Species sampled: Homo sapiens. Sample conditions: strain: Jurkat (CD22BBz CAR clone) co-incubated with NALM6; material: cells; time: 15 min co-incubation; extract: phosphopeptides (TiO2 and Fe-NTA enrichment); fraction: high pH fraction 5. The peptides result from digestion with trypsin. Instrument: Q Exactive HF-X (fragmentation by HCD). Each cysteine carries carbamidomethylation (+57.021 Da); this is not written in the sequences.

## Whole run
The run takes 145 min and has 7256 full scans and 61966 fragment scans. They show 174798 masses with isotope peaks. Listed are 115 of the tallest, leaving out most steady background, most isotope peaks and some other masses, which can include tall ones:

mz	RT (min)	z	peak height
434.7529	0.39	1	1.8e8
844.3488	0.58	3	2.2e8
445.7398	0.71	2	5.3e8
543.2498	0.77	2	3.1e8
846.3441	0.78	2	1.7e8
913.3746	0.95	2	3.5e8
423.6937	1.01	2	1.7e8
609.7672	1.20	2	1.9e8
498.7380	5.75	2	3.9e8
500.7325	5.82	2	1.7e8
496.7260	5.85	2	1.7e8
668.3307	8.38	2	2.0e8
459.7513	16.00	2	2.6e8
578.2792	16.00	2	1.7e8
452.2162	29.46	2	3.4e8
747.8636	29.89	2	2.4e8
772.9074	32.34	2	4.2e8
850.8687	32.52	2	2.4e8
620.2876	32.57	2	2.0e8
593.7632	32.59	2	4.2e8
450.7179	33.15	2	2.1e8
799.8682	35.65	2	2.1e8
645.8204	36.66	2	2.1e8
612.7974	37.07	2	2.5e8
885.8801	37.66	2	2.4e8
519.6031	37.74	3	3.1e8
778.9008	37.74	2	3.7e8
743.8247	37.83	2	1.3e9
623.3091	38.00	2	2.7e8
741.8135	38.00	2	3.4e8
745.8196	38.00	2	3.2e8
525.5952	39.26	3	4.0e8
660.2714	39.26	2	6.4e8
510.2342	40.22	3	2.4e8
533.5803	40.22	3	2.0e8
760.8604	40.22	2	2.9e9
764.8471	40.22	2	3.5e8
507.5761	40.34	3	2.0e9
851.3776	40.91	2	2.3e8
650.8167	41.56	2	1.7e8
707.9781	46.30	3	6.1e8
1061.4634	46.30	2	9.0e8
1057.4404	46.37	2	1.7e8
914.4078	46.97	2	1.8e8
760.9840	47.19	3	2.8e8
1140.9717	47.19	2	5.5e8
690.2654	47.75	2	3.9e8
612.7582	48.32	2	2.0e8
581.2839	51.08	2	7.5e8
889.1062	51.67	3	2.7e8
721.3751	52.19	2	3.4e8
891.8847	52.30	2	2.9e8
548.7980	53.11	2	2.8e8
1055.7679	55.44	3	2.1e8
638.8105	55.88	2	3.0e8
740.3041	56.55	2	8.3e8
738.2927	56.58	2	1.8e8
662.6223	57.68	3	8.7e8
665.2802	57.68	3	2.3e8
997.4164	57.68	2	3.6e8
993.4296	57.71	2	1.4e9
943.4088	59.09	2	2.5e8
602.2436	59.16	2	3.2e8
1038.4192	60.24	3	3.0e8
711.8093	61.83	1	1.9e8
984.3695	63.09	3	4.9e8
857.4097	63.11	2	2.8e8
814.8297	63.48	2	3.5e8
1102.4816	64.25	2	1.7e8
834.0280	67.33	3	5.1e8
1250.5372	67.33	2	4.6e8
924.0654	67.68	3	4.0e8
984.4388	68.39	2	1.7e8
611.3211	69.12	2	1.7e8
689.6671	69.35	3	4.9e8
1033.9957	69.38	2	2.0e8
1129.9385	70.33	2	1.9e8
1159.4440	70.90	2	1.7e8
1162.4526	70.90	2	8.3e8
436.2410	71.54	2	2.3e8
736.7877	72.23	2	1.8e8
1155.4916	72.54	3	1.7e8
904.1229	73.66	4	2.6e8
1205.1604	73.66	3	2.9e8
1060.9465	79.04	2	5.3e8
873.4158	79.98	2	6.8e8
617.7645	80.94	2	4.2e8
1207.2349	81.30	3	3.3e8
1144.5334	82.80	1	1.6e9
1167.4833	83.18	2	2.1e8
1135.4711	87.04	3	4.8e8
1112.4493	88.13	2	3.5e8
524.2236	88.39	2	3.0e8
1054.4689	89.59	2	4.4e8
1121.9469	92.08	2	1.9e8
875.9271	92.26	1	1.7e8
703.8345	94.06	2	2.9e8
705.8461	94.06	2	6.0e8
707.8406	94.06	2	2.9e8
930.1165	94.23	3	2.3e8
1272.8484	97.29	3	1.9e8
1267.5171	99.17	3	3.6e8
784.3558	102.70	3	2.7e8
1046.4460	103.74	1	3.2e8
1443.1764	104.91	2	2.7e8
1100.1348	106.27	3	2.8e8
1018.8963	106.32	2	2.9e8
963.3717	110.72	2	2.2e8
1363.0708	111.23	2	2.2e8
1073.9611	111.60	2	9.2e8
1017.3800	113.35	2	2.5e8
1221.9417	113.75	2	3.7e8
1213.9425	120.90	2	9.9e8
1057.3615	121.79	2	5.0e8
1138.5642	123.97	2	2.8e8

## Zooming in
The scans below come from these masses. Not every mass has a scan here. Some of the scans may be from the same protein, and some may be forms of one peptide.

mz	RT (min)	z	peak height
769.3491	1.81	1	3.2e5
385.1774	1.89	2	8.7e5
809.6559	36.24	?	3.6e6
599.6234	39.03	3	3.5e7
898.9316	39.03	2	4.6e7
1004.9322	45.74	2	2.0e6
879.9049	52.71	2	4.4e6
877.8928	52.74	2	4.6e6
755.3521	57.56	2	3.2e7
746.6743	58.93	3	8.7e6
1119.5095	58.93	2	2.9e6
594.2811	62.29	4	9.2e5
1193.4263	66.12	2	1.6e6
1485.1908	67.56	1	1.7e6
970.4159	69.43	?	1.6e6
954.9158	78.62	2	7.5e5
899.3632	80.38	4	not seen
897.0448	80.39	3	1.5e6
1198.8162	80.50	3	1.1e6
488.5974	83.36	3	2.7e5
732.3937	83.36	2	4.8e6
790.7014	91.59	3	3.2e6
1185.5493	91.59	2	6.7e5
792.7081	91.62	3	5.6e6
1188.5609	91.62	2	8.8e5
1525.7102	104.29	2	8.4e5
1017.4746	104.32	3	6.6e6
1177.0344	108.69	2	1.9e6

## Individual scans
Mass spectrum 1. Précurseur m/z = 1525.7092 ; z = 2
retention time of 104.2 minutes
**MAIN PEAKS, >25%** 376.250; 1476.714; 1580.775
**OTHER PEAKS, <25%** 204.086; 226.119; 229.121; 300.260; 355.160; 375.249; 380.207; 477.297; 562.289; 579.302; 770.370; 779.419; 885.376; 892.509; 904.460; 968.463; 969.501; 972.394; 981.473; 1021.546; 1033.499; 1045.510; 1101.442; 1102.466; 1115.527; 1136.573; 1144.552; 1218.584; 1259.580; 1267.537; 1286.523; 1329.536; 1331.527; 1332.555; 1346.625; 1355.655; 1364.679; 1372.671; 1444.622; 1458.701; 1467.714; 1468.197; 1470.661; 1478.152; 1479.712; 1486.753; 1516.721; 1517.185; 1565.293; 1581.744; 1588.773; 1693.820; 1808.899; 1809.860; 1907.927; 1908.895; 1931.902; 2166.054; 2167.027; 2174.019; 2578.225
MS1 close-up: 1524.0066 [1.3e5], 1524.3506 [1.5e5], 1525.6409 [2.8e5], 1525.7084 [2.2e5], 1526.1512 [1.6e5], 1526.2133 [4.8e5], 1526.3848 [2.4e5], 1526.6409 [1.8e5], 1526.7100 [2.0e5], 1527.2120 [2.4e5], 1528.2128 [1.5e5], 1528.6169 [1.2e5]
Assigned peaks: 376.25 = y3, 477.30 = y4, 779.42 = y7, 892.51 = y8, 1021.55 = y9, 1136.57 = y10, 1364.68 = y12, 1479.71 = y13, 1580.78 = y14, 1693.82 = y15, 1808.90 = y16, 1907.93 = y17, 2166.05 = y19, 375.25 = b3, 770.37 = b6, 885.38 = b7, 1470.66 = b12, 2578.23 = y23-H3PO4, 1355.66 = y24-H3PO4²⁺, 1045.51 = b9-H3PO4, 1144.55 = b10-H3PO4, 1259.58 = b11-H3PO4, 1372.67 = b12-H3PO4, 1588.77 = b14-H3PO4, 1931.90 = b17-H3PO4, 2174.02 = b19-H3PO4, 1476.71 = p-H3PO4²⁺, 1516.72 = p-H2O²⁺, 1517.19 = p-NH3²⁺, 226.12 = int PQ, 229.12 = int EV
Best candidate: IEK[+4.0251]LS[+79.9663]DDEEVDITDEVDELSSQTPQK[+4.0251]
Confidence: 99%
Protein: Deubiquitinase MYSM1 (MYSM1, Q5VVJ2)

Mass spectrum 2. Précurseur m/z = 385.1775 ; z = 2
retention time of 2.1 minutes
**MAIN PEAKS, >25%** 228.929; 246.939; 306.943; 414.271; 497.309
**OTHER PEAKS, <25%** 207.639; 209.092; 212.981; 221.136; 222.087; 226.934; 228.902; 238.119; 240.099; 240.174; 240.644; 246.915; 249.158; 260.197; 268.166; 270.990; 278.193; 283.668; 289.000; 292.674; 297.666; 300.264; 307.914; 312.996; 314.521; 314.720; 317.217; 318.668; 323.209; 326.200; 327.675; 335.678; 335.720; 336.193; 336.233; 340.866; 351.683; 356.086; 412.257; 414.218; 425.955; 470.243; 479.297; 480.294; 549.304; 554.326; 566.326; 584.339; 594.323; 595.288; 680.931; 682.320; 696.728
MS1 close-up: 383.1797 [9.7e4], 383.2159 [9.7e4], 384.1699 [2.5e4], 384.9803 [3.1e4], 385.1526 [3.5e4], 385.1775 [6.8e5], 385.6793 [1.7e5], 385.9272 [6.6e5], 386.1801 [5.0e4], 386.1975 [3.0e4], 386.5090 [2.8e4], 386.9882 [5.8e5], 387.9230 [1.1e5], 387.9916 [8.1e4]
Assigned peaks: 260.20 = y2, 317.22 = y3, 414.27 = y4, 207.64 = y4²⁺, 595.29 = y5, 682.32 = y6, 356.09 = b3, 497.31 = y5-H3PO4, 249.16 = y5-H3PO4²⁺, 584.34 = y6-H3PO4, 292.67 = y6-H3PO4²⁺, 336.19 = p-H3PO4²⁺, 268.17 = int PGL
Best candidate: SST[+79.9663]PGLK
Confidence: 99%
Protein: Transducin-like enhancer protein 3 (TLE3, Q04726)

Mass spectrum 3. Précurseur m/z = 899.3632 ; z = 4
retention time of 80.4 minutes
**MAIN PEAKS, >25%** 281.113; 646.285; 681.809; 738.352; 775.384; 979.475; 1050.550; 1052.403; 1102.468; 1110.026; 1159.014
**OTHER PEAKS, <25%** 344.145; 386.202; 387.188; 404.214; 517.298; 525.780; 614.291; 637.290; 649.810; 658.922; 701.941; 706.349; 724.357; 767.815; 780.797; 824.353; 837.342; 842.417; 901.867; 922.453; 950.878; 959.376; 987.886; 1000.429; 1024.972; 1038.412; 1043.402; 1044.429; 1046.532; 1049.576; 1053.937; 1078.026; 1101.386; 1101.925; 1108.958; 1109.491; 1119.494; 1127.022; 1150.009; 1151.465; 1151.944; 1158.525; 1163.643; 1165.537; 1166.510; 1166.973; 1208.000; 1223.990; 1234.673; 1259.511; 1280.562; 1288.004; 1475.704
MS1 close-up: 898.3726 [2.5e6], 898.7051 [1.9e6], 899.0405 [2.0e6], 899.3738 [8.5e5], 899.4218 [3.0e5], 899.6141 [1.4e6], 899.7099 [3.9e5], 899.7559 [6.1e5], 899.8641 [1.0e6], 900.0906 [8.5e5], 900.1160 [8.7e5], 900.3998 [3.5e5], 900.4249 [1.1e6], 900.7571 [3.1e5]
Assigned peaks: 404.21 = y3, 517.30 = y4, 775.38 = y6, 922.45 = y7, 979.48 = y8, 1165.54 = y10, 1280.56 = y11, 386.20 = y3-H2O, 387.19 = y3-NH3, 1259.51 = b11-H3PO4, 780.80 = b14-H3PO4²⁺, 837.34 = b15-H3PO4²⁺, 901.87 = b16-H3PO4²⁺, 959.38 = b17-H3PO4²⁺, 987.89 = b18-H3PO4²⁺, 1052.40 = b19-H3PO4²⁺, 1108.96 = b20-H3PO4²⁺, 1223.99 = b22-H3PO4²⁺, 1288.00 = b24-H3PO4²⁺, 344.15 = int IDD
Best candidate: [+42.0106]-TDS[+79.9663]EHAGHDREDGELEDGEIDDAGFEEIQEK
Confidence: 85%
Runners-up: [+42.0106]-T[+79.9663]DSEHAGHDREDGELEDGEIDDAGFEEIQEK 10%
The peaks do not settle the modification site.
Protein: Zinc finger CCCH domain-containing protein 6 (ZC3H6, P61129)

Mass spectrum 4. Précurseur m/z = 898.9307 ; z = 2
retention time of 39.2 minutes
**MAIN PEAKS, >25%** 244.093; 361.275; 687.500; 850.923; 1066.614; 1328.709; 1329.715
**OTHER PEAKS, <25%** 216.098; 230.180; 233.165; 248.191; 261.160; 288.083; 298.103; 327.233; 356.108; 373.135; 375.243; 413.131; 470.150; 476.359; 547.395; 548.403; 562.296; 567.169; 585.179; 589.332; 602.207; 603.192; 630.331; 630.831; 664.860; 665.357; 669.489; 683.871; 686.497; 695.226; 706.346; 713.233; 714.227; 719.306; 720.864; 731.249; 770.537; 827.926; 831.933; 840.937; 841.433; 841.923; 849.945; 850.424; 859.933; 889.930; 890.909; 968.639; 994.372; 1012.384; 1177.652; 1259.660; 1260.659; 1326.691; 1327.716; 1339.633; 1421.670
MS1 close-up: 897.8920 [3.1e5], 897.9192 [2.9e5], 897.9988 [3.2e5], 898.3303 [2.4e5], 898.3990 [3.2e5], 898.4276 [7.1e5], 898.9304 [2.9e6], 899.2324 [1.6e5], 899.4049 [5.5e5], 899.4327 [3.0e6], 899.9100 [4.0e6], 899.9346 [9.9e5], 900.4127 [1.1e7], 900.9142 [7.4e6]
Assigned peaks: 361.28 = y3, 687.50 = y6, 1066.61 = y9, 683.87 = y12²⁺, 603.19 = b6, 731.25 = b7, 770.54 = y7-H3PO4, 968.64 = y9-H3PO4, 1177.65 = y10-NH3, 589.33 = y10-NH3²⁺, 298.10 = b3-H2O, 413.13 = b4-H2O, 470.15 = b5-H2O, 585.18 = b6-H2O, 713.23 = b7-H2O, 714.23 = b7-NH3, 1012.38 = b10-H3PO4, 849.95 = p-H3PO4²⁺, 889.93 = p-H2O²⁺, 288.08 = int DGD, 327.23 = int PPK[+4.0251], 706.35 = int PTT[+79.9663]PPK[+4.0251]
Best candidate: EGEDGDQPTT[+79.9663]PPK[+4.0251]PLK[+4.0251]
Confidence: 90%
Protein: DNA ligase 1 (LIG1, P18858)

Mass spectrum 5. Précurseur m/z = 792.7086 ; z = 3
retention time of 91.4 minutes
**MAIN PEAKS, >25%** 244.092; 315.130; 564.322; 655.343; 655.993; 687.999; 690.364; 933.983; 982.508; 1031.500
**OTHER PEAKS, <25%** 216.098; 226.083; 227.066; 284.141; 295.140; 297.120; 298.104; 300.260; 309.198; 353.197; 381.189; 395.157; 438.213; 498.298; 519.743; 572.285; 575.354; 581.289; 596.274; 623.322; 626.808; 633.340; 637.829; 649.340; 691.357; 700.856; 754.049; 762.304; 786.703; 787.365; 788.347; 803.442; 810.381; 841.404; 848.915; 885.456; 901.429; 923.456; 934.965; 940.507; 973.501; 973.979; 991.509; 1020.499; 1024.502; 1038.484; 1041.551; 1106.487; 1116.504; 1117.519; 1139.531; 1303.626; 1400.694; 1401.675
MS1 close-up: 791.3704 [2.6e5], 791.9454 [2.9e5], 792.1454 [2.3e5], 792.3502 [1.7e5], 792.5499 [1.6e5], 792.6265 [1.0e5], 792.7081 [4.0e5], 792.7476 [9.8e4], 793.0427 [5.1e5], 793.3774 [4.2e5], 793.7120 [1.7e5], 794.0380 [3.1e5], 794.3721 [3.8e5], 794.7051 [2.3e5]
Assigned peaks: 309.20 = y2, 564.32 = y5, 788.35 = y7, 901.43 = y8, 1038.48 = y9, 519.74 = y9²⁺, 1139.53 = y10, 626.81 = y11²⁺, 841.40 = y16²⁺, 1031.50 = y19²⁺, 688.00 = y19³⁺, 244.09 = b2, 315.13 = b3, 633.34 = y6-H3PO4, 690.36 = y7-H3PO4, 803.44 = y8-H3PO4, 940.51 = y9-H3PO4, 1041.55 = y10-H3PO4, 885.46 = y17-H3PO4²⁺, 933.98 = y18-H3PO4²⁺, 973.98 = y18-H2O²⁺, 982.51 = y19-H3PO4²⁺, 226.08 = b2-H2O, 227.07 = b2-NH3, 297.12 = b3-H2O, 298.10 = b3-NH3, 395.16 = b4-NH3, 1106.49 = b11-H2O, 216.10 = a2, 786.70 = p-H2O³⁺, 284.14 = int PW, 381.19 = int PPW, 438.21 = int PPWG
Best candidate: QDAPPWGSGVELTHLGS[+79.9663]PSAQR[+6.0201]
Confidence: 99%
Protein: PH and SEC7 domain-containing protein 4 (PSD4, Q8NDX1)

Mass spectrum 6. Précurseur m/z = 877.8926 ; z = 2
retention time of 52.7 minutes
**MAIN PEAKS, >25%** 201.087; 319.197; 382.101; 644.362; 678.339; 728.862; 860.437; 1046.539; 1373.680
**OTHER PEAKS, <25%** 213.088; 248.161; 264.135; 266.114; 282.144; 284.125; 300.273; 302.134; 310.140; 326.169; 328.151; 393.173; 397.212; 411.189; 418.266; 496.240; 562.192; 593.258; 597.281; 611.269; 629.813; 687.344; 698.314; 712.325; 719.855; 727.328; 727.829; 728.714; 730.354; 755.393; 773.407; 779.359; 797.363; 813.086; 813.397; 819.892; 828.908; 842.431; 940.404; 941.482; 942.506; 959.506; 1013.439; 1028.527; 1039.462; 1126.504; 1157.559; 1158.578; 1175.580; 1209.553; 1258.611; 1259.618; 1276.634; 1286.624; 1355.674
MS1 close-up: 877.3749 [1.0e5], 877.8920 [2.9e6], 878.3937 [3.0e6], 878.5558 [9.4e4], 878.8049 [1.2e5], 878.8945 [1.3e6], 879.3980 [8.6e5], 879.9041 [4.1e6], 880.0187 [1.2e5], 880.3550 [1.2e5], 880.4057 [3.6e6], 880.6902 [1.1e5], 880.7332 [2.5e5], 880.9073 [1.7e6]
Assigned peaks: 248.16 = y2, 319.20 = y3, 418.27 = y4, 644.36 = y6, 773.41 = y7, 860.44 = y8, 959.51 = y9, 1046.54 = y10, 1175.58 = y11, 1276.63 = y12, 1373.68 = y13, 687.34 = y13²⁺, 201.09 = b2, 382.10 = b3, 755.39 = y7-H2O, 842.43 = y8-H2O, 1028.53 = y10-H2O, 1157.56 = y11-H2O, 1258.61 = y12-H2O, 629.81 = y12-H2O²⁺, 1355.67 = y13-H2O, 678.34 = y13-H2O²⁺, 728.86 = y14-H3PO4²⁺, 284.13 = b3-H3PO4, 562.19 = b5-H2O, 611.27 = b6-H3PO4, 797.36 = b8-H3PO4, 1013.44 = b10-H3PO4, 828.91 = p-H3PO4²⁺, 310.14 = int PTE-H2O, 326.17 = int PEV, 328.15 = int PTE, 1259.62 = y12-H2O isotope
Best candidate: AET[+79.9663]PTESVSEPEVATK
Confidence: 95%
Protein: DNA ligase 1 (LIG1, P18858)

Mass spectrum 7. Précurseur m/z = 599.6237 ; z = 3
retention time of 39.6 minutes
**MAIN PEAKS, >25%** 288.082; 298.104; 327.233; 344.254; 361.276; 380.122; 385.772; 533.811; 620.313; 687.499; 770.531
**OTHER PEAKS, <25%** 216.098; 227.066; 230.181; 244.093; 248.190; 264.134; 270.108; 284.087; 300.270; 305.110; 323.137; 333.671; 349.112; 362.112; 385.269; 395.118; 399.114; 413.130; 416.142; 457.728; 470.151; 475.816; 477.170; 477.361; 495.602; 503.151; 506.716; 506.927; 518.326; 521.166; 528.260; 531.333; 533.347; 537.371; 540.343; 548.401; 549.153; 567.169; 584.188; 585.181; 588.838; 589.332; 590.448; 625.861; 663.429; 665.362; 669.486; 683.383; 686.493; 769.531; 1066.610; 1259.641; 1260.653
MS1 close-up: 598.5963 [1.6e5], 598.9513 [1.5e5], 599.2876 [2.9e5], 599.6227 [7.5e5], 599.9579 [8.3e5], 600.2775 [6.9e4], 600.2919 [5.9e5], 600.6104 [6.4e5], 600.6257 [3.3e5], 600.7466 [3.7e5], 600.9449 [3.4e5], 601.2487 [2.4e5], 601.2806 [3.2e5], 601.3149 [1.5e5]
Same neutral mass as scan 4, at another charge and at about the same time. Recurring here: scan 4's y3, y6 and y9.
Assigned peaks: 361.28 = y3, 590.45 = y5, 687.50 = y6, 344.25 = y6²⁺, 1066.61 = y9, 533.81 = y9²⁺, 770.53 = y7-H3PO4, 385.77 = y7-H3PO4²⁺, 588.84 = y10-H2O²⁺, 589.33 = y10-NH3²⁺, 298.10 = b3-H2O, 413.13 = b4-H2O, 470.15 = b5-H2O, 585.18 = b6-H2O, 288.08 = int DGD, 327.23 = int PPK[+4.0251], 362.11 = int PTT[+79.9663]-H2O, 380.12 = int PTT[+79.9663], 416.14 = int DGDQ, 537.37 = int PPK[+4.0251]PL
Best candidate: EGEDGDQPTT[+79.9663]PPK[+4.0251]PLK[+4.0251]
Confidence: 85%
Protein: DNA ligase 1 (LIG1, P18858)

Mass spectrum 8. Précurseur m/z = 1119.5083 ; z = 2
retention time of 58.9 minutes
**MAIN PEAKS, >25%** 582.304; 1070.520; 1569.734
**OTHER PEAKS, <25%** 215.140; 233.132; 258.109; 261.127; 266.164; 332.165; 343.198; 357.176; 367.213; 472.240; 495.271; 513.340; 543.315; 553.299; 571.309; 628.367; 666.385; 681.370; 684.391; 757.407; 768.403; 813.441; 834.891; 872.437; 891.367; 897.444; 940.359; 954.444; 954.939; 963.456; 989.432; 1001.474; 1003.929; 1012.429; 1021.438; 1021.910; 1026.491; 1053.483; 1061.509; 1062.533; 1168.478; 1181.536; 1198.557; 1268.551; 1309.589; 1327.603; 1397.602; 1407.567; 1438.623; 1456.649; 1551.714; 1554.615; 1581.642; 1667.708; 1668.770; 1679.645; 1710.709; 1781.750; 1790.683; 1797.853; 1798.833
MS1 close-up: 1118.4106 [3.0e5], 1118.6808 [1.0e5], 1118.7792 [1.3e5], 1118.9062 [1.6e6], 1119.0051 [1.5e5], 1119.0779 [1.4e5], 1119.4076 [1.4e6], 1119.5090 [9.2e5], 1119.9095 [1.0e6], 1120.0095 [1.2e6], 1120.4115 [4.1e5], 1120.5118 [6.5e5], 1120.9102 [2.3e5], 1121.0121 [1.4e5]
Assigned peaks: 513.34 = y4, 628.37 = y5, 757.41 = y6, 872.44 = y7, 1001.47 = y8, 1168.48 = y9, 1554.62 = y12, 1667.71 = y13, 1012.43 = y16²⁺, 215.14 = b2, 343.20 = b3, 472.24 = b4, 571.31 = b5, 684.39 = b6, 813.44 = b7, 1198.56 = y10-H3PO4, 1327.60 = y11-H3PO4, 1407.57 = y11-H2O, 1456.65 = y12-H3PO4, 1569.73 = y13-H3PO4, 1797.85 = y15-H3PO4, 963.46 = y16-H3PO4²⁺, 1003.93 = y16-NH3²⁺, 553.30 = b5-H2O, 666.39 = b6-H2O, 543.32 = a5, 258.11 = int QE, 357.18 = int QEV
Best candidate: TIQEVLEEQS[+79.9663]EDEDR[+6.0201]EAK[+4.0251]
Confidence: 99%
Protein: DNA ligase 1 (LIG1, P18858)

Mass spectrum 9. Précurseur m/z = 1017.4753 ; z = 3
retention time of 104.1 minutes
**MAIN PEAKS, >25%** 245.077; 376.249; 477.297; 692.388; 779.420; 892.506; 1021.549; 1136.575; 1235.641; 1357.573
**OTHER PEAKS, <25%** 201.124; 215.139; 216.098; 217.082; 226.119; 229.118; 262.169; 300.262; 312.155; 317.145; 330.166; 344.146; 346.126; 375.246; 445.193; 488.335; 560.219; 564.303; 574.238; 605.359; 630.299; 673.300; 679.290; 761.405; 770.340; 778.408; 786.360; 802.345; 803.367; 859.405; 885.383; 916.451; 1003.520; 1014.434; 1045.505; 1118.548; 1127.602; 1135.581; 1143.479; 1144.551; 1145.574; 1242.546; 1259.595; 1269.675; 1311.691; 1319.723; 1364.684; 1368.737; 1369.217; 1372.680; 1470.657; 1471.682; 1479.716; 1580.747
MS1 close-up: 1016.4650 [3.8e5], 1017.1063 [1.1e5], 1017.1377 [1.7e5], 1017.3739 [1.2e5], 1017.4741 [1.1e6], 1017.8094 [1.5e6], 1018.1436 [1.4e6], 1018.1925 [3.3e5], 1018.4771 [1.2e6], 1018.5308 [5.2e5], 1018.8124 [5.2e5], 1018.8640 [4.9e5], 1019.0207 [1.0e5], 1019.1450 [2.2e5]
Same neutral mass as scan 1, in a different charge state and at about the same time. Shared peaks include that scan's y4, y7, y8, y9, y10, y12, y13 and y14.
Assigned peaks: 376.25 = y3, 477.30 = y4, 605.36 = y5, 692.39 = y6, 779.42 = y7, 892.51 = y8, 1021.55 = y9, 1136.58 = y10, 1235.64 = y11, 1364.68 = y12, 1479.72 = y13, 1580.75 = y14, 488.34 = b4, 885.38 = b7, 1014.43 = b8, 1143.48 = b9, 1242.55 = b10, 1357.57 = b11, 679.29 = b11²⁺, 1470.66 = b12, 786.36 = b13²⁺, 262.17 = y2-NH3, 761.41 = y7-H2O, 916.45 = b8-H3PO4, 1045.51 = b9-H3PO4, 1259.60 = b11-H3PO4, 630.30 = b11-H3PO4²⁺, 1372.68 = b12-H3PO4, 859.41 = b15-H3PO4²⁺, 215.14 = a2, 201.12 = int LS, 216.10 = int SQ, 217.08 = int TD, 226.12 = int PQ, 229.12 = int EV, 245.08 = int DE, 312.16 = int DIT-H2O, 317.15 = int SQT, 330.17 = int DIT, 344.15 = int EVD, 346.13 = int TDE, 445.19 = int DITD
Best candidate: IEK[+4.0251]LS[+79.9663]DDEEVDITDEVDELSSQTPQK[+4.0251]
Confidence: 99%
Protein: Deubiquitinase MYSM1 (MYSM1, Q5VVJ2)

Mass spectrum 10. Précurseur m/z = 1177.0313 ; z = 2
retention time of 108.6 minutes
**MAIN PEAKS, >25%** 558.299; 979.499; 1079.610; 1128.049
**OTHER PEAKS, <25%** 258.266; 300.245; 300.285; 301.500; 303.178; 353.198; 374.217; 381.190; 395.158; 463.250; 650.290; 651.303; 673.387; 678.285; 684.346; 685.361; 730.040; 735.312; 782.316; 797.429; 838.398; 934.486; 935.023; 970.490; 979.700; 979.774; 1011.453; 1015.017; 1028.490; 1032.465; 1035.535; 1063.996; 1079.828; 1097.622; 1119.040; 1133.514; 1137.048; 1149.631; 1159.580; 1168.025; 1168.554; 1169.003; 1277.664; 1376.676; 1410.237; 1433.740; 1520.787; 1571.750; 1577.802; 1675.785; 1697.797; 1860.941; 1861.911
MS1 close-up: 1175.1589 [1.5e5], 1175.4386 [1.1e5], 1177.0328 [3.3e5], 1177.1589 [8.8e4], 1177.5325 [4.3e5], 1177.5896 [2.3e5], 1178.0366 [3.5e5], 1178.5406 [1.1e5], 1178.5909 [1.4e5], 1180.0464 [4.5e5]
Assigned peaks: 303.18 = y2, 374.22 = y3, 558.30 = y5, 782.32 = y7, 1032.47 = y9, 1133.51 = y10, 1675.79 = y16, 838.40 = y16²⁺, 1028.49 = y19²⁺, 1064.00 = y20²⁺, 395.16 = b4, 678.29 = b6, 735.31 = b7, 1571.75 = b15, 684.35 = y7-H3PO4, 797.43 = y8-H3PO4, 934.49 = y9-H3PO4, 1035.54 = y10-H3PO4, 1277.66 = y12-H3PO4, 1433.74 = y14-H3PO4, 1520.79 = y15-H3PO4, 1577.80 = y16-H3PO4, 1860.94 = y18-H3PO4, 979.50 = y19-H3PO4²⁺, 1015.02 = y20-H3PO4²⁺, 1697.80 = b17-H3PO4, 1128.05 = p-H3PO4²⁺, 1168.03 = p-H2O²⁺
Best candidate: [-17.0265]-QDAPPWGSGVELTHLGS[+79.9663]PSAQR
Confidence: 99%
Protein: PH and SEC7 domain-containing protein 4 (PSD4, Q8NDX1)

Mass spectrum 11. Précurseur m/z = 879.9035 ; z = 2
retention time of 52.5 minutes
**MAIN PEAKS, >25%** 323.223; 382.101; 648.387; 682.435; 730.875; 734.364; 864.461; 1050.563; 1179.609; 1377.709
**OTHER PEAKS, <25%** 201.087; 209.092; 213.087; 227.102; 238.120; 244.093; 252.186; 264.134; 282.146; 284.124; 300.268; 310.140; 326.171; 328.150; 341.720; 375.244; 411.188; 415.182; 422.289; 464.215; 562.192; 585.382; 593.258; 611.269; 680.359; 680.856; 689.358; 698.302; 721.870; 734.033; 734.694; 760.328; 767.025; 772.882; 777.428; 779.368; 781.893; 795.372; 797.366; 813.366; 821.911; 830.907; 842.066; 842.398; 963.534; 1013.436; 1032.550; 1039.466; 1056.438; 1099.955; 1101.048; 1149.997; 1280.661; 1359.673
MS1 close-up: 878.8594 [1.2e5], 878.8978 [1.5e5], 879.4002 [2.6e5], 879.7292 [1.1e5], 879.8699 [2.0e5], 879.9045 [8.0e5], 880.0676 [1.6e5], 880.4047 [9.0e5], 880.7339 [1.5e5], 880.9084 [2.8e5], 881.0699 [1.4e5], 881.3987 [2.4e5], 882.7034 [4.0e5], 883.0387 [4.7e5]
Relative to scan 6, the neutral mass is about 4.02 Da heavier. The peaks in common include that scan's b2 and b3. Moved by the same mass: scan 6's y2 to 252.19, y3 to 323.22, y4 to 422.29, y6 to 648.39, y7 to 777.43.
Assigned peaks: 252.19 = y2, 323.22 = y3, 422.29 = y4, 648.39 = y6, 777.43 = y7, 864.46 = y8, 963.53 = y9, 1050.56 = y10, 1179.61 = y11, 1280.66 = y12, 1377.71 = y13, 689.36 = y13²⁺, 201.09 = b2, 382.10 = b3, 1032.55 = y10-H2O, 680.36 = y13-H2O²⁺, 730.88 = y14-H3PO4²⁺, 284.12 = b3-H3PO4, 562.19 = b5-H2O, 611.27 = b6-H3PO4, 698.30 = b7-H3PO4, 797.37 = b8-H3PO4, 1013.44 = b10-H3PO4, 830.91 = p-H3PO4²⁺, 209.09 = int EP-H2O, 227.10 = int EP, 310.14 = int PTE-H2O, 326.17 = int PEV, 328.15 = int PTE, 415.18 = int PTES, 680.86 = y13-H2O²⁺ isotope
Best candidate: AET[+79.9663]PTESVSEPEVATK[+4.0251]
Confidence: 99%
Protein: DNA ligase 1 (LIG1, P18858)

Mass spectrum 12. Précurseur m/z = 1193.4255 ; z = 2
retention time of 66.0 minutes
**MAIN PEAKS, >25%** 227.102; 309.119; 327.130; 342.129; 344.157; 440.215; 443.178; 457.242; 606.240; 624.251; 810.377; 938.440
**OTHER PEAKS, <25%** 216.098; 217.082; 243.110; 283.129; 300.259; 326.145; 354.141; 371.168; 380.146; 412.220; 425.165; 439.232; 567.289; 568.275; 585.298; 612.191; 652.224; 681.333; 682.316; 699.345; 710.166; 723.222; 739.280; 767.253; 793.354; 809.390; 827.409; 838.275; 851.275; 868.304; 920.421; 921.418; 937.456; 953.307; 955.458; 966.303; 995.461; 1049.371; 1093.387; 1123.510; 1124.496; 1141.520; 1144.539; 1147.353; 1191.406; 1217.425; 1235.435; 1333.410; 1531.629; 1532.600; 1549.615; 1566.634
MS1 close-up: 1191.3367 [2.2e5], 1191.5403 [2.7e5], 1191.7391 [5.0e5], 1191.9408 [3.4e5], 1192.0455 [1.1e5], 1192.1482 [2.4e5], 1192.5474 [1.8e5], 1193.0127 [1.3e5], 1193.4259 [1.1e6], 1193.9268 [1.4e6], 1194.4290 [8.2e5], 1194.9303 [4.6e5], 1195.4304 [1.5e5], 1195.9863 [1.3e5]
Assigned peaks: 283.13 = y2, 624.25 = y5, 739.28 = y6, 216.10 = b2, 344.16 = b3, 457.24 = b4, 585.30 = b5, 699.35 = b6, 827.41 = b7, 955.46 = b8, 1141.52 = b10, 380.15 = y3-H2O, 606.24 = y5-H2O, 1147.35 = y10-H3PO4, 1333.41 = y12-H3PO4, 326.15 = b3-H2O, 327.13 = b3-NH3, 439.23 = b4-H2O, 440.22 = b4-NH3, 567.29 = b5-H2O, 568.28 = b5-NH3, 681.33 = b6-H2O, 682.32 = b6-NH3, 809.39 = b7-H2O, 810.38 = b7-NH3, 937.46 = b8-H2O, 938.44 = b8-NH3, 995.46 = b9-NH3, 1123.51 = b10-H2O, 1124.50 = b10-NH3, 217.08 = int DT, 227.10 = int PE, 243.11 = int QN, 342.13 = int DPE, 371.17 = int QNQ, 443.18 = int PEDT
Best candidate: QSQIQNQQGEDS[+79.9663]GS[+79.9663]DPEDTY
Confidence: 99%
Protein: DNA ligase 1 (LIG1, P18858)

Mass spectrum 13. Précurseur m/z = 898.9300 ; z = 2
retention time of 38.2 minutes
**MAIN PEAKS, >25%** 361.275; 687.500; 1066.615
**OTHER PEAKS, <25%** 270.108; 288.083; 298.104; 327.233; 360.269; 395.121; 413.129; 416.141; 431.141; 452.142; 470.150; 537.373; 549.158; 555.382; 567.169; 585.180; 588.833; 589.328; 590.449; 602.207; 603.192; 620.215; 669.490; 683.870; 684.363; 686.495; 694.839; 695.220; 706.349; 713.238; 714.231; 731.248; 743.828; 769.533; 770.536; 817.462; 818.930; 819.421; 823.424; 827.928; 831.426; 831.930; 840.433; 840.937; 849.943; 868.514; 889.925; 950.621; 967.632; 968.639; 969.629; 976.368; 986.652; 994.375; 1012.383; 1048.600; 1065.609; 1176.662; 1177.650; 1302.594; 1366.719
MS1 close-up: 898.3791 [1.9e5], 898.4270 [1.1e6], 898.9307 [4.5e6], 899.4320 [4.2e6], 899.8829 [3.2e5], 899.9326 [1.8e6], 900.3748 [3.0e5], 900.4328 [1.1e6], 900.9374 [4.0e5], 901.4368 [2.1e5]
Same precursor as scan 4. Shared peaks include scan 4's b6, b7, y3, y6, y9 and y12²⁺.
Assigned peaks: 361.28 = y3, 590.45 = y5, 687.50 = y6, 868.51 = y7, 1066.62 = y9, 1366.72 = y12, 683.87 = y12²⁺, 431.14 = b4, 603.19 = b6, 731.25 = b7, 770.54 = y7-H3PO4, 968.64 = y9-H3PO4, 1048.60 = y9-H2O, 1176.66 = y10-H2O, 1177.65 = y10-NH3, 588.83 = y10-H2O²⁺, 589.33 = y10-NH3²⁺, 298.10 = b3-H2O, 413.13 = b4-H2O, 470.15 = b5-H2O, 585.18 = b6-H2O, 713.24 = b7-H2O, 1012.38 = b10-H3PO4, 849.94 = p-H3PO4²⁺, 889.93 = p-H2O²⁺, 288.08 = int DGD, 327.23 = int PPK[+4.0251], 416.14 = int DGDQ, 537.37 = int PPK[+4.0251]PL, 706.35 = int PTT[+79.9663]PPK[+4.0251]
Best candidate: EGEDGDQPTT[+79.9663]PPK[+4.0251]PLK[+4.0251]
Confidence: 90%
Protein: DNA ligase 1 (LIG1, P18858)

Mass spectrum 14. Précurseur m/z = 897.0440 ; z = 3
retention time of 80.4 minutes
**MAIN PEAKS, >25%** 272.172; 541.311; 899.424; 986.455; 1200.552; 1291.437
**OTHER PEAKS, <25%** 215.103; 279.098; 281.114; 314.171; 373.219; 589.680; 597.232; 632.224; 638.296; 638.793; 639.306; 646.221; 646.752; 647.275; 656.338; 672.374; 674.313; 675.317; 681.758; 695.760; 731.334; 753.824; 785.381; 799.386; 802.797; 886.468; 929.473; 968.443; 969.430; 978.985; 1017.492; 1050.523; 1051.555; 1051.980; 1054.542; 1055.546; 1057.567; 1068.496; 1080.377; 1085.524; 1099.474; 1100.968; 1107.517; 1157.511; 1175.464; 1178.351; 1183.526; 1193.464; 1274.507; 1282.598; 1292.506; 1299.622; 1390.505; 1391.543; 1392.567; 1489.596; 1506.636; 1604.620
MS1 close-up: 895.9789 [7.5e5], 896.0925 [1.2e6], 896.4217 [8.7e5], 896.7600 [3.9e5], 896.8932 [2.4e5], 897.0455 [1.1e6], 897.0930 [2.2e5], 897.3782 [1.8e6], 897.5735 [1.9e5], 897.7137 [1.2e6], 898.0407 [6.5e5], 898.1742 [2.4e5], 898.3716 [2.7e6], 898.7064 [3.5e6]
Assigned peaks: 272.17 = y2, 373.22 = y3, 541.31 = y5, 656.34 = y6, 785.38 = y7, 899.42 = y8, 986.46 = y9, 1085.52 = y10, 1200.55 = y11, 1299.62 = y12, 978.99 = y18²⁺, 279.10 = b2, 1178.35 = b10, 589.68 = b10²⁺, 1291.44 = b11, 646.22 = b11²⁺, 1390.51 = b12, 695.76 = b12²⁺, 639.31 = y6-NH3, 968.44 = y9-H2O, 969.43 = y9-NH3, 1068.50 = y10-NH3, 1183.53 = y11-NH3, 1282.60 = y12-NH3, 1080.38 = b10-H3PO4, 1193.46 = b11-H3PO4, 597.23 = b11-H3PO4²⁺, 1506.64 = b14-H3PO4, 753.82 = b14-H3PO4²⁺, 215.10 = int VD, 314.17 = int VVD
Best candidate: YDS[+79.9663]DGDKSDDLVVDVSNEDPATPR
Confidence: 60%
Runners-up: YDSDGDKS[+79.9663]DDLVVDVSNEDPATPR 35%
The peaks do not settle the modification site.
Protein: Transducin-like enhancer protein 3 (TLE3, Q04726)

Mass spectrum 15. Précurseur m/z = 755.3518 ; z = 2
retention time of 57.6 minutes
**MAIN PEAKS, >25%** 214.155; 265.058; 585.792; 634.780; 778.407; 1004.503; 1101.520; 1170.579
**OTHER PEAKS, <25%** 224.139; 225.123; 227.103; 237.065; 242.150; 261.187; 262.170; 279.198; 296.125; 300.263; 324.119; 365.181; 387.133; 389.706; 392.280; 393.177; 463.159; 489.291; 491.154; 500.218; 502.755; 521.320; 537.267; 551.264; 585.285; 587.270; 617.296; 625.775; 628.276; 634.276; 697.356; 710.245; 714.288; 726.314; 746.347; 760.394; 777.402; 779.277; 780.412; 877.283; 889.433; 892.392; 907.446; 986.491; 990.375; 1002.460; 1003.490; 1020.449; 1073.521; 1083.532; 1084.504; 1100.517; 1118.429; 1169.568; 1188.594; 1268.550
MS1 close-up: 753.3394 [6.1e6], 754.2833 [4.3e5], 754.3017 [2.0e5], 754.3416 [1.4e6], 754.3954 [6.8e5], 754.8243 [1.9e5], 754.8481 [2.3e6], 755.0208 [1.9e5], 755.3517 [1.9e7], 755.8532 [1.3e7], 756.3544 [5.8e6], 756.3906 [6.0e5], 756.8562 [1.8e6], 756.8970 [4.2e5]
Assigned peaks: 279.20 = y2, 392.28 = y3, 521.32 = y4, 778.41 = y6, 389.71 = y6²⁺, 907.45 = y7, 1004.50 = y8, 502.76 = y8²⁺, 1268.55 = y10, 634.78 = y10²⁺, 242.15 = b2, 1118.43 = b9, 261.19 = y2-H2O, 262.17 = y2-NH3, 760.39 = y6-H2O, 889.43 = y7-H2O, 986.49 = y8-H2O, 1073.52 = y9-H3PO4, 537.27 = y9-H3PO4²⁺, 1170.58 = y10-H3PO4, 585.79 = y10-H3PO4²⁺, 625.78 = y10-H2O²⁺, 224.14 = b2-H2O, 225.12 = b2-NH3, 714.29 = b6-H2O, 1020.45 = b9-H3PO4, 214.16 = a2, 746.35 = p-H2O²⁺, 227.10 = int PE, 237.07 = int PS[+79.9663]-CO, 265.06 = int PS[+79.9663], 387.13 = int EPC, 491.15 = int PS[+79.9663]PE, 500.22 = int PCEI, 628.28 = int PCEIQ, 726.31 = int PEPCEI
Best candidate: QLPS[+79.9663]PEPCEIQK[+4.0251]
Confidence: 99%
Protein: Deubiquitinase MYSM1 (MYSM1, Q5VVJ2)

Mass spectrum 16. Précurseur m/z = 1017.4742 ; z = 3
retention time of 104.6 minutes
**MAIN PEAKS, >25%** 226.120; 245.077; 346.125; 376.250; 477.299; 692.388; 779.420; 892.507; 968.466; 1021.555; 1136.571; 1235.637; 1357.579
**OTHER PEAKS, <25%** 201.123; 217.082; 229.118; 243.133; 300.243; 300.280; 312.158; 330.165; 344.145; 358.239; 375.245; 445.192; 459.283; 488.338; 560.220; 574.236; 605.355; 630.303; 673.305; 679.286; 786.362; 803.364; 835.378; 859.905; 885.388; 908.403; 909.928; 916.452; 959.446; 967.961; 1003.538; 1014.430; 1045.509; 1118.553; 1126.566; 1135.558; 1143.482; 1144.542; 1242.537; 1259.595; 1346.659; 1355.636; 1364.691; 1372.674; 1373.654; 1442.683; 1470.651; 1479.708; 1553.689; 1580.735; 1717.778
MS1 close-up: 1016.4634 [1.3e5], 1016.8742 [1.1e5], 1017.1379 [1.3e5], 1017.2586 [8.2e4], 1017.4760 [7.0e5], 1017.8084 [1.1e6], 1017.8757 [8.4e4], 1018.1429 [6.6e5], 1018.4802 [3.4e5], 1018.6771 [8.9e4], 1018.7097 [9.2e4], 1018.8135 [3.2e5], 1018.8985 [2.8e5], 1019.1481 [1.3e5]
The same neutral mass as scan 1, at another charge and at about the same time. The peaks in common include scan 1's y3, y4, y7, y8, y9, y10, y12 and y13.
Assigned peaks: 376.25 = y3, 477.30 = y4, 605.36 = y5, 692.39 = y6, 779.42 = y7, 892.51 = y8, 1021.56 = y9, 1136.57 = y10, 1235.64 = y11, 1364.69 = y12, 1479.71 = y13, 1580.74 = y14, 243.13 = b2, 488.34 = b4, 885.39 = b7, 1014.43 = b8, 1143.48 = b9, 1242.54 = b10, 1357.58 = b11, 679.29 = b11²⁺, 1470.65 = b12, 786.36 = b13²⁺, 908.40 = b15²⁺, 358.24 = y3-H2O, 459.28 = y4-H2O, 1003.54 = y9-H2O, 1118.55 = y10-H2O, 1346.66 = y12-H2O, 1355.64 = y24-H3PO4²⁺, 916.45 = b8-H3PO4, 1045.51 = b9-H3PO4, 1259.60 = b11-H3PO4, 630.30 = b11-H3PO4²⁺, 1372.67 = b12-H3PO4, 1553.69 = b13-H2O, 1717.78 = b15-H3PO4, 201.12 = int LS, 217.08 = int TD, 226.12 = int PQ, 229.12 = int EV, 245.08 = int DE, 312.16 = int DIT-H2O, 330.17 = int DIT, 344.15 = int EVD, 346.13 = int TDE, 445.19 = int DITD
Best candidate: IEK[+4.0251]LS[+79.9663]DDEEVDITDEVDELSSQTPQK[+4.0251]
Confidence: 99%
Protein: Deubiquitinase MYSM1 (MYSM1, Q5VVJ2)

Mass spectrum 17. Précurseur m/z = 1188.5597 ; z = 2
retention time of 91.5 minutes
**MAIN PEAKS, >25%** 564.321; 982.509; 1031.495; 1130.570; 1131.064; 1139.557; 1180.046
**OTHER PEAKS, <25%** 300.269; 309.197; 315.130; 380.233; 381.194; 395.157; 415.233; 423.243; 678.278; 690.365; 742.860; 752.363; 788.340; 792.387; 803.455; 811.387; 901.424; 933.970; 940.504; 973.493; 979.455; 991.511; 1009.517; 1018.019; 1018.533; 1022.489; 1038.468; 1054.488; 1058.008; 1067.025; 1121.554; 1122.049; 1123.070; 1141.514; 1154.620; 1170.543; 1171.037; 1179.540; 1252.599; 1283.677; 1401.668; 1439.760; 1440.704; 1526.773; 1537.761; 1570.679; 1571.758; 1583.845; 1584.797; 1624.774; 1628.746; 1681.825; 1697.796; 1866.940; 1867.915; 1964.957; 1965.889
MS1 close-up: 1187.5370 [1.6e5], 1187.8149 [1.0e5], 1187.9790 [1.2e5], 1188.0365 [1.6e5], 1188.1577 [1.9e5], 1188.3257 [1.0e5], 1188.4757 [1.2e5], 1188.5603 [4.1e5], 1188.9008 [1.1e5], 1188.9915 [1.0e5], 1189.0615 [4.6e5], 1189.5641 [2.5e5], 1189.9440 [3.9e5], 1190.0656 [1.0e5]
The same neutral mass as scan 5, at another charge and at about the same time. Shared peaks include that scan's b3, y2, y5, y7, y8, y9 and y19²⁺.
Assigned peaks: 309.20 = y2, 380.23 = y3, 564.32 = y5, 788.34 = y7, 901.42 = y8, 1038.47 = y9, 1252.60 = y11, 1537.76 = y14, 1624.77 = y15, 1681.83 = y16, 1867.92 = y17, 1964.96 = y18, 1031.50 = y19²⁺, 1067.03 = y20²⁺, 315.13 = b3, 690.37 = y7-H3PO4, 803.46 = y8-H3PO4, 940.50 = y9-H3PO4, 1154.62 = y11-H3PO4, 1283.68 = y12-H3PO4, 1439.76 = y14-H3PO4, 1526.77 = y15-H3PO4, 1583.85 = y16-H3PO4, 1866.94 = y18-H3PO4, 933.97 = y18-H3PO4²⁺, 982.51 = y19-H3PO4²⁺, 1022.49 = y19-H2O²⁺, 1018.02 = y20-H3PO4²⁺, 1058.01 = y20-H2O²⁺, 395.16 = b4-NH3, 678.28 = b6-NH3, 1571.76 = b15-NH3, 1628.75 = b16-NH3, 1139.56 = p-H3PO4²⁺, 1179.54 = p-H2O²⁺, 1180.05 = p-NH3²⁺, 381.19 = int PPW
Best candidate: QDAPPWGSGVELTHLGS[+79.9663]PSAQR[+6.0201]
Confidence: 98%
Protein: PH and SEC7 domain-containing protein 4 (PSD4, Q8NDX1)

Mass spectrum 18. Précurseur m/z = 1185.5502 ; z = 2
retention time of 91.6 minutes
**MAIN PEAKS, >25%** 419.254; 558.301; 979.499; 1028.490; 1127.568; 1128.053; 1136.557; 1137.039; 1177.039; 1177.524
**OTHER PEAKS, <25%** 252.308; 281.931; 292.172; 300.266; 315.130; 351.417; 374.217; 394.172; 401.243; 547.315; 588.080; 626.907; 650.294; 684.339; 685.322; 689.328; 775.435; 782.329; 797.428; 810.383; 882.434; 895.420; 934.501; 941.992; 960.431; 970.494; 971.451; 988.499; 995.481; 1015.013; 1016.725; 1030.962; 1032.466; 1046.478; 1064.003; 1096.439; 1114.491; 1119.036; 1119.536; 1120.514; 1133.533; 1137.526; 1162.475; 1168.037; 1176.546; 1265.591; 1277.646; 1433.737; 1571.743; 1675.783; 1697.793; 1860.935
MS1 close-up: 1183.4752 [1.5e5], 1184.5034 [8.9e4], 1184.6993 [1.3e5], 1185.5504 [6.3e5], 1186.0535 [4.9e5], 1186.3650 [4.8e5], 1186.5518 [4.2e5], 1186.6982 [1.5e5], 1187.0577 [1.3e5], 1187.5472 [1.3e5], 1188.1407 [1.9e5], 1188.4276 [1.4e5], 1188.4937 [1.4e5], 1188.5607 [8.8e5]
Against scan 5, this peptide measures about 6.02 Da lighter. Recurring here: scan 5's b3. Moved by the same mass, divided by the ion's charge: that scan's y5 to 558.30, y7 to 782.33, y9 to 1032.47, y19²⁺ to 1028.49.
Assigned peaks: 374.22 = y3, 558.30 = y5, 782.33 = y7, 1032.47 = y9, 1675.78 = y16, 1028.49 = y19²⁺, 1064.00 = y20²⁺, 315.13 = b3, 684.34 = y7-H3PO4, 797.43 = y8-H3PO4, 1860.94 = y18-H3PO4, 971.45 = y18-NH3²⁺, 979.50 = y19-H3PO4²⁺, 1015.01 = y20-H3PO4²⁺, 394.17 = b4-H2O, 1571.74 = b15-NH3, 1136.56 = p-H3PO4²⁺, 1176.55 = p-H2O²⁺, 1177.04 = p-NH3²⁺
Best candidate: QDAPPWGSGVELTHLGS[+79.9663]PSAQR
Confidence: 98%
Protein: PH and SEC7 domain-containing protein 4 (PSD4, Q8NDX1)

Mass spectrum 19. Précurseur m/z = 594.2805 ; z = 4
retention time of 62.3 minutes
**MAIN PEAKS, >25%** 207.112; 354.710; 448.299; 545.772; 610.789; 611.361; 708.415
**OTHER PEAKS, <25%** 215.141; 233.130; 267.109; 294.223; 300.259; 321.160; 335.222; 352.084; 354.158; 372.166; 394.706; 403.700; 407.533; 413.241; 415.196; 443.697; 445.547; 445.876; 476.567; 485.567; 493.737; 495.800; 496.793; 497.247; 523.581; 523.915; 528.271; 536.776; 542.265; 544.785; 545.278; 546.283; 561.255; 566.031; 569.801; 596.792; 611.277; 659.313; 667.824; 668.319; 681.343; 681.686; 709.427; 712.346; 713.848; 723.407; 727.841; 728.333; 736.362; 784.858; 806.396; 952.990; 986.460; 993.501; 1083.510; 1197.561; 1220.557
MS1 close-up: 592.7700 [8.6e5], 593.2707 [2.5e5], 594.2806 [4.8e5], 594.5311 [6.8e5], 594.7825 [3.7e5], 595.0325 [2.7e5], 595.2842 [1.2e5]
Assigned peaks: 294.22 = y2, 546.28 = y4, 806.40 = y6, 403.70 = y6²⁺, 668.32 = y16³⁺, 372.17 = b3, 561.26 = b9²⁺, 1220.56 = b10, 610.79 = b10²⁺, 407.53 = b10³⁺, 659.31 = b11²⁺, 727.84 = b12²⁺, 485.57 = b12³⁺, 784.86 = b13²⁺, 523.58 = b13³⁺, 448.30 = y4-H3PO4, 528.27 = y4-H2O, 611.36 = y5-H3PO4, 708.42 = y6-H3PO4, 354.71 = y6-H3PO4²⁺, 952.99 = y16-H3PO4²⁺, 354.16 = b3-H2O, 207.11 = a2, 267.11 = int HE, 523.92 = b13³⁺ isotope
Best candidate: SFHEDEVDR[+6.0201]VPHNPYAT[+79.9663]LR[+6.0201]
Confidence: 99%
Protein: FERM domain-containing protein 4B (FRMD4B, Q9Y2L6)

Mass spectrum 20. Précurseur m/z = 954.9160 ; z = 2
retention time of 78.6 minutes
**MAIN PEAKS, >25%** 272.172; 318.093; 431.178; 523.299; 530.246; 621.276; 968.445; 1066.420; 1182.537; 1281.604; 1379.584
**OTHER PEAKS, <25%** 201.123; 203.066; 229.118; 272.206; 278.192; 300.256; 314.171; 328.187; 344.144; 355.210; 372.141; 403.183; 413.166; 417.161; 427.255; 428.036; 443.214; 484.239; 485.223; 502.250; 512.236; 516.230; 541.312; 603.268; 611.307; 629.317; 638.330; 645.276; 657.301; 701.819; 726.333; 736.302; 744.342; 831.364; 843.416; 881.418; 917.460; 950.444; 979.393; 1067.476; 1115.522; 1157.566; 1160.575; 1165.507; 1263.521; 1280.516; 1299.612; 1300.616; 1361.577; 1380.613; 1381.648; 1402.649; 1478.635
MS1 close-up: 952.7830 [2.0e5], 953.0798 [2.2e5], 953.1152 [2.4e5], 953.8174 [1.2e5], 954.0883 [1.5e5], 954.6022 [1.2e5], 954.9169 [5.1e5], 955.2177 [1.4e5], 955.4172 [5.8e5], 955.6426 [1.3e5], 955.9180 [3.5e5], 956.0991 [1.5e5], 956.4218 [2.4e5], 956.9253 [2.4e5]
Assigned peaks: 272.17 = y2, 621.28 = y5, 736.30 = y6, 979.39 = y8, 1066.42 = y9, 1280.52 = y11, 1379.58 = y12, 203.07 = b2, 318.09 = b3, 431.18 = b4, 530.25 = b5, 629.32 = b6, 744.34 = b7, 843.42 = b8, 355.21 = y3-H3PO4, 523.30 = y5-H3PO4, 603.27 = y5-H2O, 638.33 = y6-H3PO4, 881.42 = y8-H3PO4, 968.45 = y9-H3PO4, 1182.54 = y11-H3PO4, 1281.60 = y12-H3PO4, 1361.58 = y12-H2O, 413.17 = b4-H2O, 512.24 = b5-H2O, 611.31 = b6-H2O, 726.33 = b7-H2O, 403.18 = a4, 502.25 = a5, 201.12 = int DL-CO, 229.12 = int DL, 314.17 = int VVD, 328.19 = int DLV, 344.14 = int DDL, 427.26 = int DLVV, 443.21 = int DDLV
Best candidate: SDDLVVDVSNEDPAT[+79.9663]PR
Confidence: 99%
Protein: Transducin-like enhancer protein 3 (TLE3, Q04726)

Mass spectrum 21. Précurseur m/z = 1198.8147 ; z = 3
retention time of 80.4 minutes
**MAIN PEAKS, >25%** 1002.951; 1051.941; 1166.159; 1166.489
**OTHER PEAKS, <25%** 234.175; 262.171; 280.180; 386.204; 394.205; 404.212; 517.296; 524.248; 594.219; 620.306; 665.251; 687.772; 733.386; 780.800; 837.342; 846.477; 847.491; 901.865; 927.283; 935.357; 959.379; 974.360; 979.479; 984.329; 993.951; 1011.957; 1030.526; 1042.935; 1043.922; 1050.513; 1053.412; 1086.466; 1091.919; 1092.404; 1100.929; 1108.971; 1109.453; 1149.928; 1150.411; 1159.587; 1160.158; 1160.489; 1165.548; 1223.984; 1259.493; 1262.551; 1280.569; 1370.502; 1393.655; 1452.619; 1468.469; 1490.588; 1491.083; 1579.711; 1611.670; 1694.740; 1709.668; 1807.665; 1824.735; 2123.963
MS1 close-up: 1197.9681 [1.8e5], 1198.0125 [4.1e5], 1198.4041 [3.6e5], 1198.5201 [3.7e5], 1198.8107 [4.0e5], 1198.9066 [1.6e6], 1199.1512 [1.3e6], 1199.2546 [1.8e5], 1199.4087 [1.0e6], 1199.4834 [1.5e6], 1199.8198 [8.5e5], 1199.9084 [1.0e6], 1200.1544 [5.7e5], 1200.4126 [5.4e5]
Same neutral mass as scan 3, at another charge and at about the same time. Shared peaks include scan 3's y3, y4, y8, y10 and y11.
Assigned peaks: 404.21 = y3, 517.30 = y4, 979.48 = y8, 1050.51 = y9, 1165.55 = y10, 1280.57 = y11, 1393.66 = y12, 1579.71 = y14, 1694.74 = y15, 386.20 = y3-H2O, 1262.55 = y11-H2O, 594.22 = b5-H3PO4, 665.25 = b6-H3PO4, 974.36 = b9-H3PO4, 1259.49 = b11-H3PO4, 687.77 = b12-H3PO4²⁺, 780.80 = b14-H3PO4²⁺, 837.34 = b15-H3PO4²⁺, 901.87 = b16-H3PO4²⁺, 959.38 = b17-H3PO4²⁺, 1092.40 = b19-H2O²⁺, 1108.97 = b20-H3PO4²⁺, 1223.98 = b22-H3PO4²⁺, 1490.59 = b27-H3PO4²⁺, 1166.16 = p-H3PO4³⁺, 1166.49 = p-H3PO4³⁺ isotope, 1491.08 = b27-H3PO4²⁺ isotope
Best candidate: [+42.0106]-TDS[+79.9663]EHAGHDREDGELEDGEIDDAGFEEIQEK
Confidence: 55%
Runners-up: [+42.0106]-T[+79.9663]DSEHAGHDREDGELEDGEIDDAGFEEIQEK 45%
The peaks do not settle the modification site.
Protein: Zinc finger CCCH domain-containing protein 6 (ZC3H6, P61129)

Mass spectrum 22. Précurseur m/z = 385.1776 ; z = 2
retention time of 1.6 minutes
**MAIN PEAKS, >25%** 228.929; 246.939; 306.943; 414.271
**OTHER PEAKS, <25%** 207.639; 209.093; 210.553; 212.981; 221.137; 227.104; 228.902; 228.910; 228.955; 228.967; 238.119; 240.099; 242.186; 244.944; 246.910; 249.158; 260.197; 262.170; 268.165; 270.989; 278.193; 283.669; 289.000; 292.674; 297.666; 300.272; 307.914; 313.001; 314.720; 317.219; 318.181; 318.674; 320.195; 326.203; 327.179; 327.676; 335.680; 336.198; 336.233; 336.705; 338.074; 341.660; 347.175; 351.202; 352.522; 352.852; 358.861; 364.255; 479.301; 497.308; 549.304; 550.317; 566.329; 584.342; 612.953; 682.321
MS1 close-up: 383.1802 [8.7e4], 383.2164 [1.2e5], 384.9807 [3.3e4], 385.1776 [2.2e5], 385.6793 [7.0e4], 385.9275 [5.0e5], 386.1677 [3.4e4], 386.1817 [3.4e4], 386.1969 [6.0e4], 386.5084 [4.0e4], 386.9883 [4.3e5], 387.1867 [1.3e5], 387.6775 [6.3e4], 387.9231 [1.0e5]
Same precursor as scan 2 and at about the same time. Recurring here: scan 2's y2, y3, y4, y4²⁺ and y6.
Assigned peaks: 260.20 = y2, 317.22 = y3, 414.27 = y4, 207.64 = y4²⁺, 682.32 = y6, 341.66 = y6²⁺, 242.19 = y2-H2O, 497.31 = y5-H3PO4, 249.16 = y5-H3PO4²⁺, 584.34 = y6-H3PO4, 292.67 = y6-H3PO4²⁺, 338.07 = b3-H2O, 268.17 = int PGL
Best candidate: SST[+79.9663]PGLK
Confidence: 90%
Protein: Transducin-like enhancer protein 3 (TLE3, Q04726)

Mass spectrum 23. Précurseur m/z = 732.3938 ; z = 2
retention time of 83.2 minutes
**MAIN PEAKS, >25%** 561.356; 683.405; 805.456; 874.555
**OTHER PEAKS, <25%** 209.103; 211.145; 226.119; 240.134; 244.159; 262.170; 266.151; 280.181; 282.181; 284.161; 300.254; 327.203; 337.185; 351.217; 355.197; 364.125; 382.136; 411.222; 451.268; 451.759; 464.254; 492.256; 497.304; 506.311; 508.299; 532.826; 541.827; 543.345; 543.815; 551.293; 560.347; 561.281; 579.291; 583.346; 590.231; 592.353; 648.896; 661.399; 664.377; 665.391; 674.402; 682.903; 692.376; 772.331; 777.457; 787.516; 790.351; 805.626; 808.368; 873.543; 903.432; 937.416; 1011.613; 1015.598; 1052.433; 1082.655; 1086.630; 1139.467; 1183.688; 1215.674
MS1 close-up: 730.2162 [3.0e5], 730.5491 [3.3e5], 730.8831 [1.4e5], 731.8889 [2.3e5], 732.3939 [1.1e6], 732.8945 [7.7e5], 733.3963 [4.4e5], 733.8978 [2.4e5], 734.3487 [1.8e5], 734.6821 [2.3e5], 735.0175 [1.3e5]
Assigned peaks: 280.18 = y2, 351.22 = y3, 561.36 = y5, 787.52 = y7, 874.56 = y8, 1011.61 = y9, 506.31 = y9²⁺, 1082.66 = y10, 541.83 = y10²⁺, 1183.69 = y11, 592.35 = y11²⁺, 648.90 = y12²⁺, 382.14 = b3, 590.23 = b5, 790.35 = b7, 903.43 = b8, 262.17 = y2-H2O, 543.35 = y5-H2O, 497.30 = y9-H2O²⁺, 532.83 = y10-H2O²⁺, 583.35 = y11-H2O²⁺, 284.16 = b3-H3PO4, 364.13 = b3-H2O, 355.20 = b4-H3PO4, 492.26 = b5-H3PO4, 579.29 = b6-H3PO4, 692.38 = b7-H3PO4, 772.33 = b7-H2O, 805.46 = b8-H3PO4, 451.76 = b9-H3PO4²⁺, 1015.60 = b10-H3PO4, 508.30 = b10-H3PO4²⁺, 1086.63 = b11-H3PO4, 543.82 = b11-H3PO4²⁺, 1215.67 = b12-H3PO4, 683.41 = p-H3PO4²⁺, 209.10 = int AH, 211.15 = int LP, 282.18 = int PLA, 411.22 = int PLAE, 451.27 = int HSLL
Best candidate: S[+79.9663]LTAHSLLPLAEK[+4.0251]
Confidence: 99%
Protein: Ras GTPase-activating-like protein IQGAP3 (IQGAP3, Q86VI3)

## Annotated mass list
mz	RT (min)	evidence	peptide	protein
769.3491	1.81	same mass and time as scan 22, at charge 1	SST[+79.9663]PGLK	TLE3
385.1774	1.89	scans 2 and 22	SST[+79.9663]PGLK	TLE3
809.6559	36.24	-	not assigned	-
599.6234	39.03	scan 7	EGEDGDQPTT[+79.9663]PPK[+4.0251]PLK[+4.0251]	LIG1
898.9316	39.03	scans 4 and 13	EGEDGDQPTT[+79.9663]PPK[+4.0251]PLK[+4.0251]	LIG1
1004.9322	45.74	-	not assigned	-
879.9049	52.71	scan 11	AET[+79.9663]PTESVSEPEVATK[+4.0251]	LIG1
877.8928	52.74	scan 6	AET[+79.9663]PTESVSEPEVATK	LIG1
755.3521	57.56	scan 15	QLPS[+79.9663]PEPCEIQK[+4.0251]	MYSM1
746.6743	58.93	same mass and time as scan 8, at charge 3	TIQEVLEEQS[+79.9663]EDEDR[+6.0201]EAK[+4.0251]	LIG1
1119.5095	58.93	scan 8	TIQEVLEEQS[+79.9663]EDEDR[+6.0201]EAK[+4.0251]	LIG1
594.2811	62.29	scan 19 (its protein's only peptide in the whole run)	SFHEDEVDR[+6.0201]VPHNPYAT[+79.9663]LR[+6.0201]	FRMD4B (rests on one peptide)
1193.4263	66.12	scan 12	QSQIQNQQGEDS[+79.9663]GS[+79.9663]DPEDTY	LIG1
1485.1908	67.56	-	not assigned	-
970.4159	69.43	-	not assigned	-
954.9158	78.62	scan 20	SDDLVVDVSNEDPAT[+79.9663]PR	TLE3
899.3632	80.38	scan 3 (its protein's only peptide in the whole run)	[+42.0106]-TDS[+79.9663]EHAGHDREDGELEDGEIDDAGFEEIQEK (site uncertain)	ZC3H6 (rests on one peptide)
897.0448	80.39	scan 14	YDS[+79.9663]DGDKSDDLVVDVSNEDPATPR (site uncertain)	TLE3
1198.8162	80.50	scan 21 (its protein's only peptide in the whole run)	[+42.0106]-TDS[+79.9663]EHAGHDREDGELEDGEIDDAGFEEIQEK (site uncertain)	ZC3H6 (rests on one peptide)
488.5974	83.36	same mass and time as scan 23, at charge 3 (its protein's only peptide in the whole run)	S[+79.9663]LTAHSLLPLAEK[+4.0251]	IQGAP3 (rests on one peptide)
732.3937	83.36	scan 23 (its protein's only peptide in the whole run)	S[+79.9663]LTAHSLLPLAEK[+4.0251]	IQGAP3 (rests on one peptide)
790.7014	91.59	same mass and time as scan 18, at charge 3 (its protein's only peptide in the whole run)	QDAPPWGSGVELTHLGS[+79.9663]PSAQR	PSD4 (rests on one peptide)
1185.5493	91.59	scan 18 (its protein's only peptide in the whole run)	QDAPPWGSGVELTHLGS[+79.9663]PSAQR	PSD4 (rests on one peptide)
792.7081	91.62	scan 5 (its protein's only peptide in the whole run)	QDAPPWGSGVELTHLGS[+79.9663]PSAQR[+6.0201]	PSD4 (rests on one peptide)
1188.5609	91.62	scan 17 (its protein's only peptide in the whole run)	QDAPPWGSGVELTHLGS[+79.9663]PSAQR[+6.0201]	PSD4 (rests on one peptide)
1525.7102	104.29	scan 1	IEK[+4.0251]LS[+79.9663]DDEEVDITDEVDELSSQTPQK[+4.0251]	MYSM1
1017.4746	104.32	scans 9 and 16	IEK[+4.0251]LS[+79.9663]DDEEVDITDEVDELSSQTPQK[+4.0251]	MYSM1
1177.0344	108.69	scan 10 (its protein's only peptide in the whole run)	[-17.0265]-QDAPPWGSGVELTHLGS[+79.9663]PSAQR	PSD4 (rests on one peptide)

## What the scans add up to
- Scans 1, 9, 15 and 16: 2 peptides of Deubiquitinase MYSM1 (MYSM1, Q5VVJ2). These scans cover residues 214-239 and 337-348 of its 828 residues.
- Scans 2, 14, 20 and 22: 3 peptides of Transducin-like enhancer protein 3 (TLE3, Q04726). These scans cover residues 238-261 and 310-316 of its 772 residues.
- Scans 4, 6, 7, 8, 11, 12 and 13: 4 peptides of DNA ligase 1 (LIG1, P18858). These scans cover residues 132-149, 174-189, 193-208 and 900-919 of its 919 residues.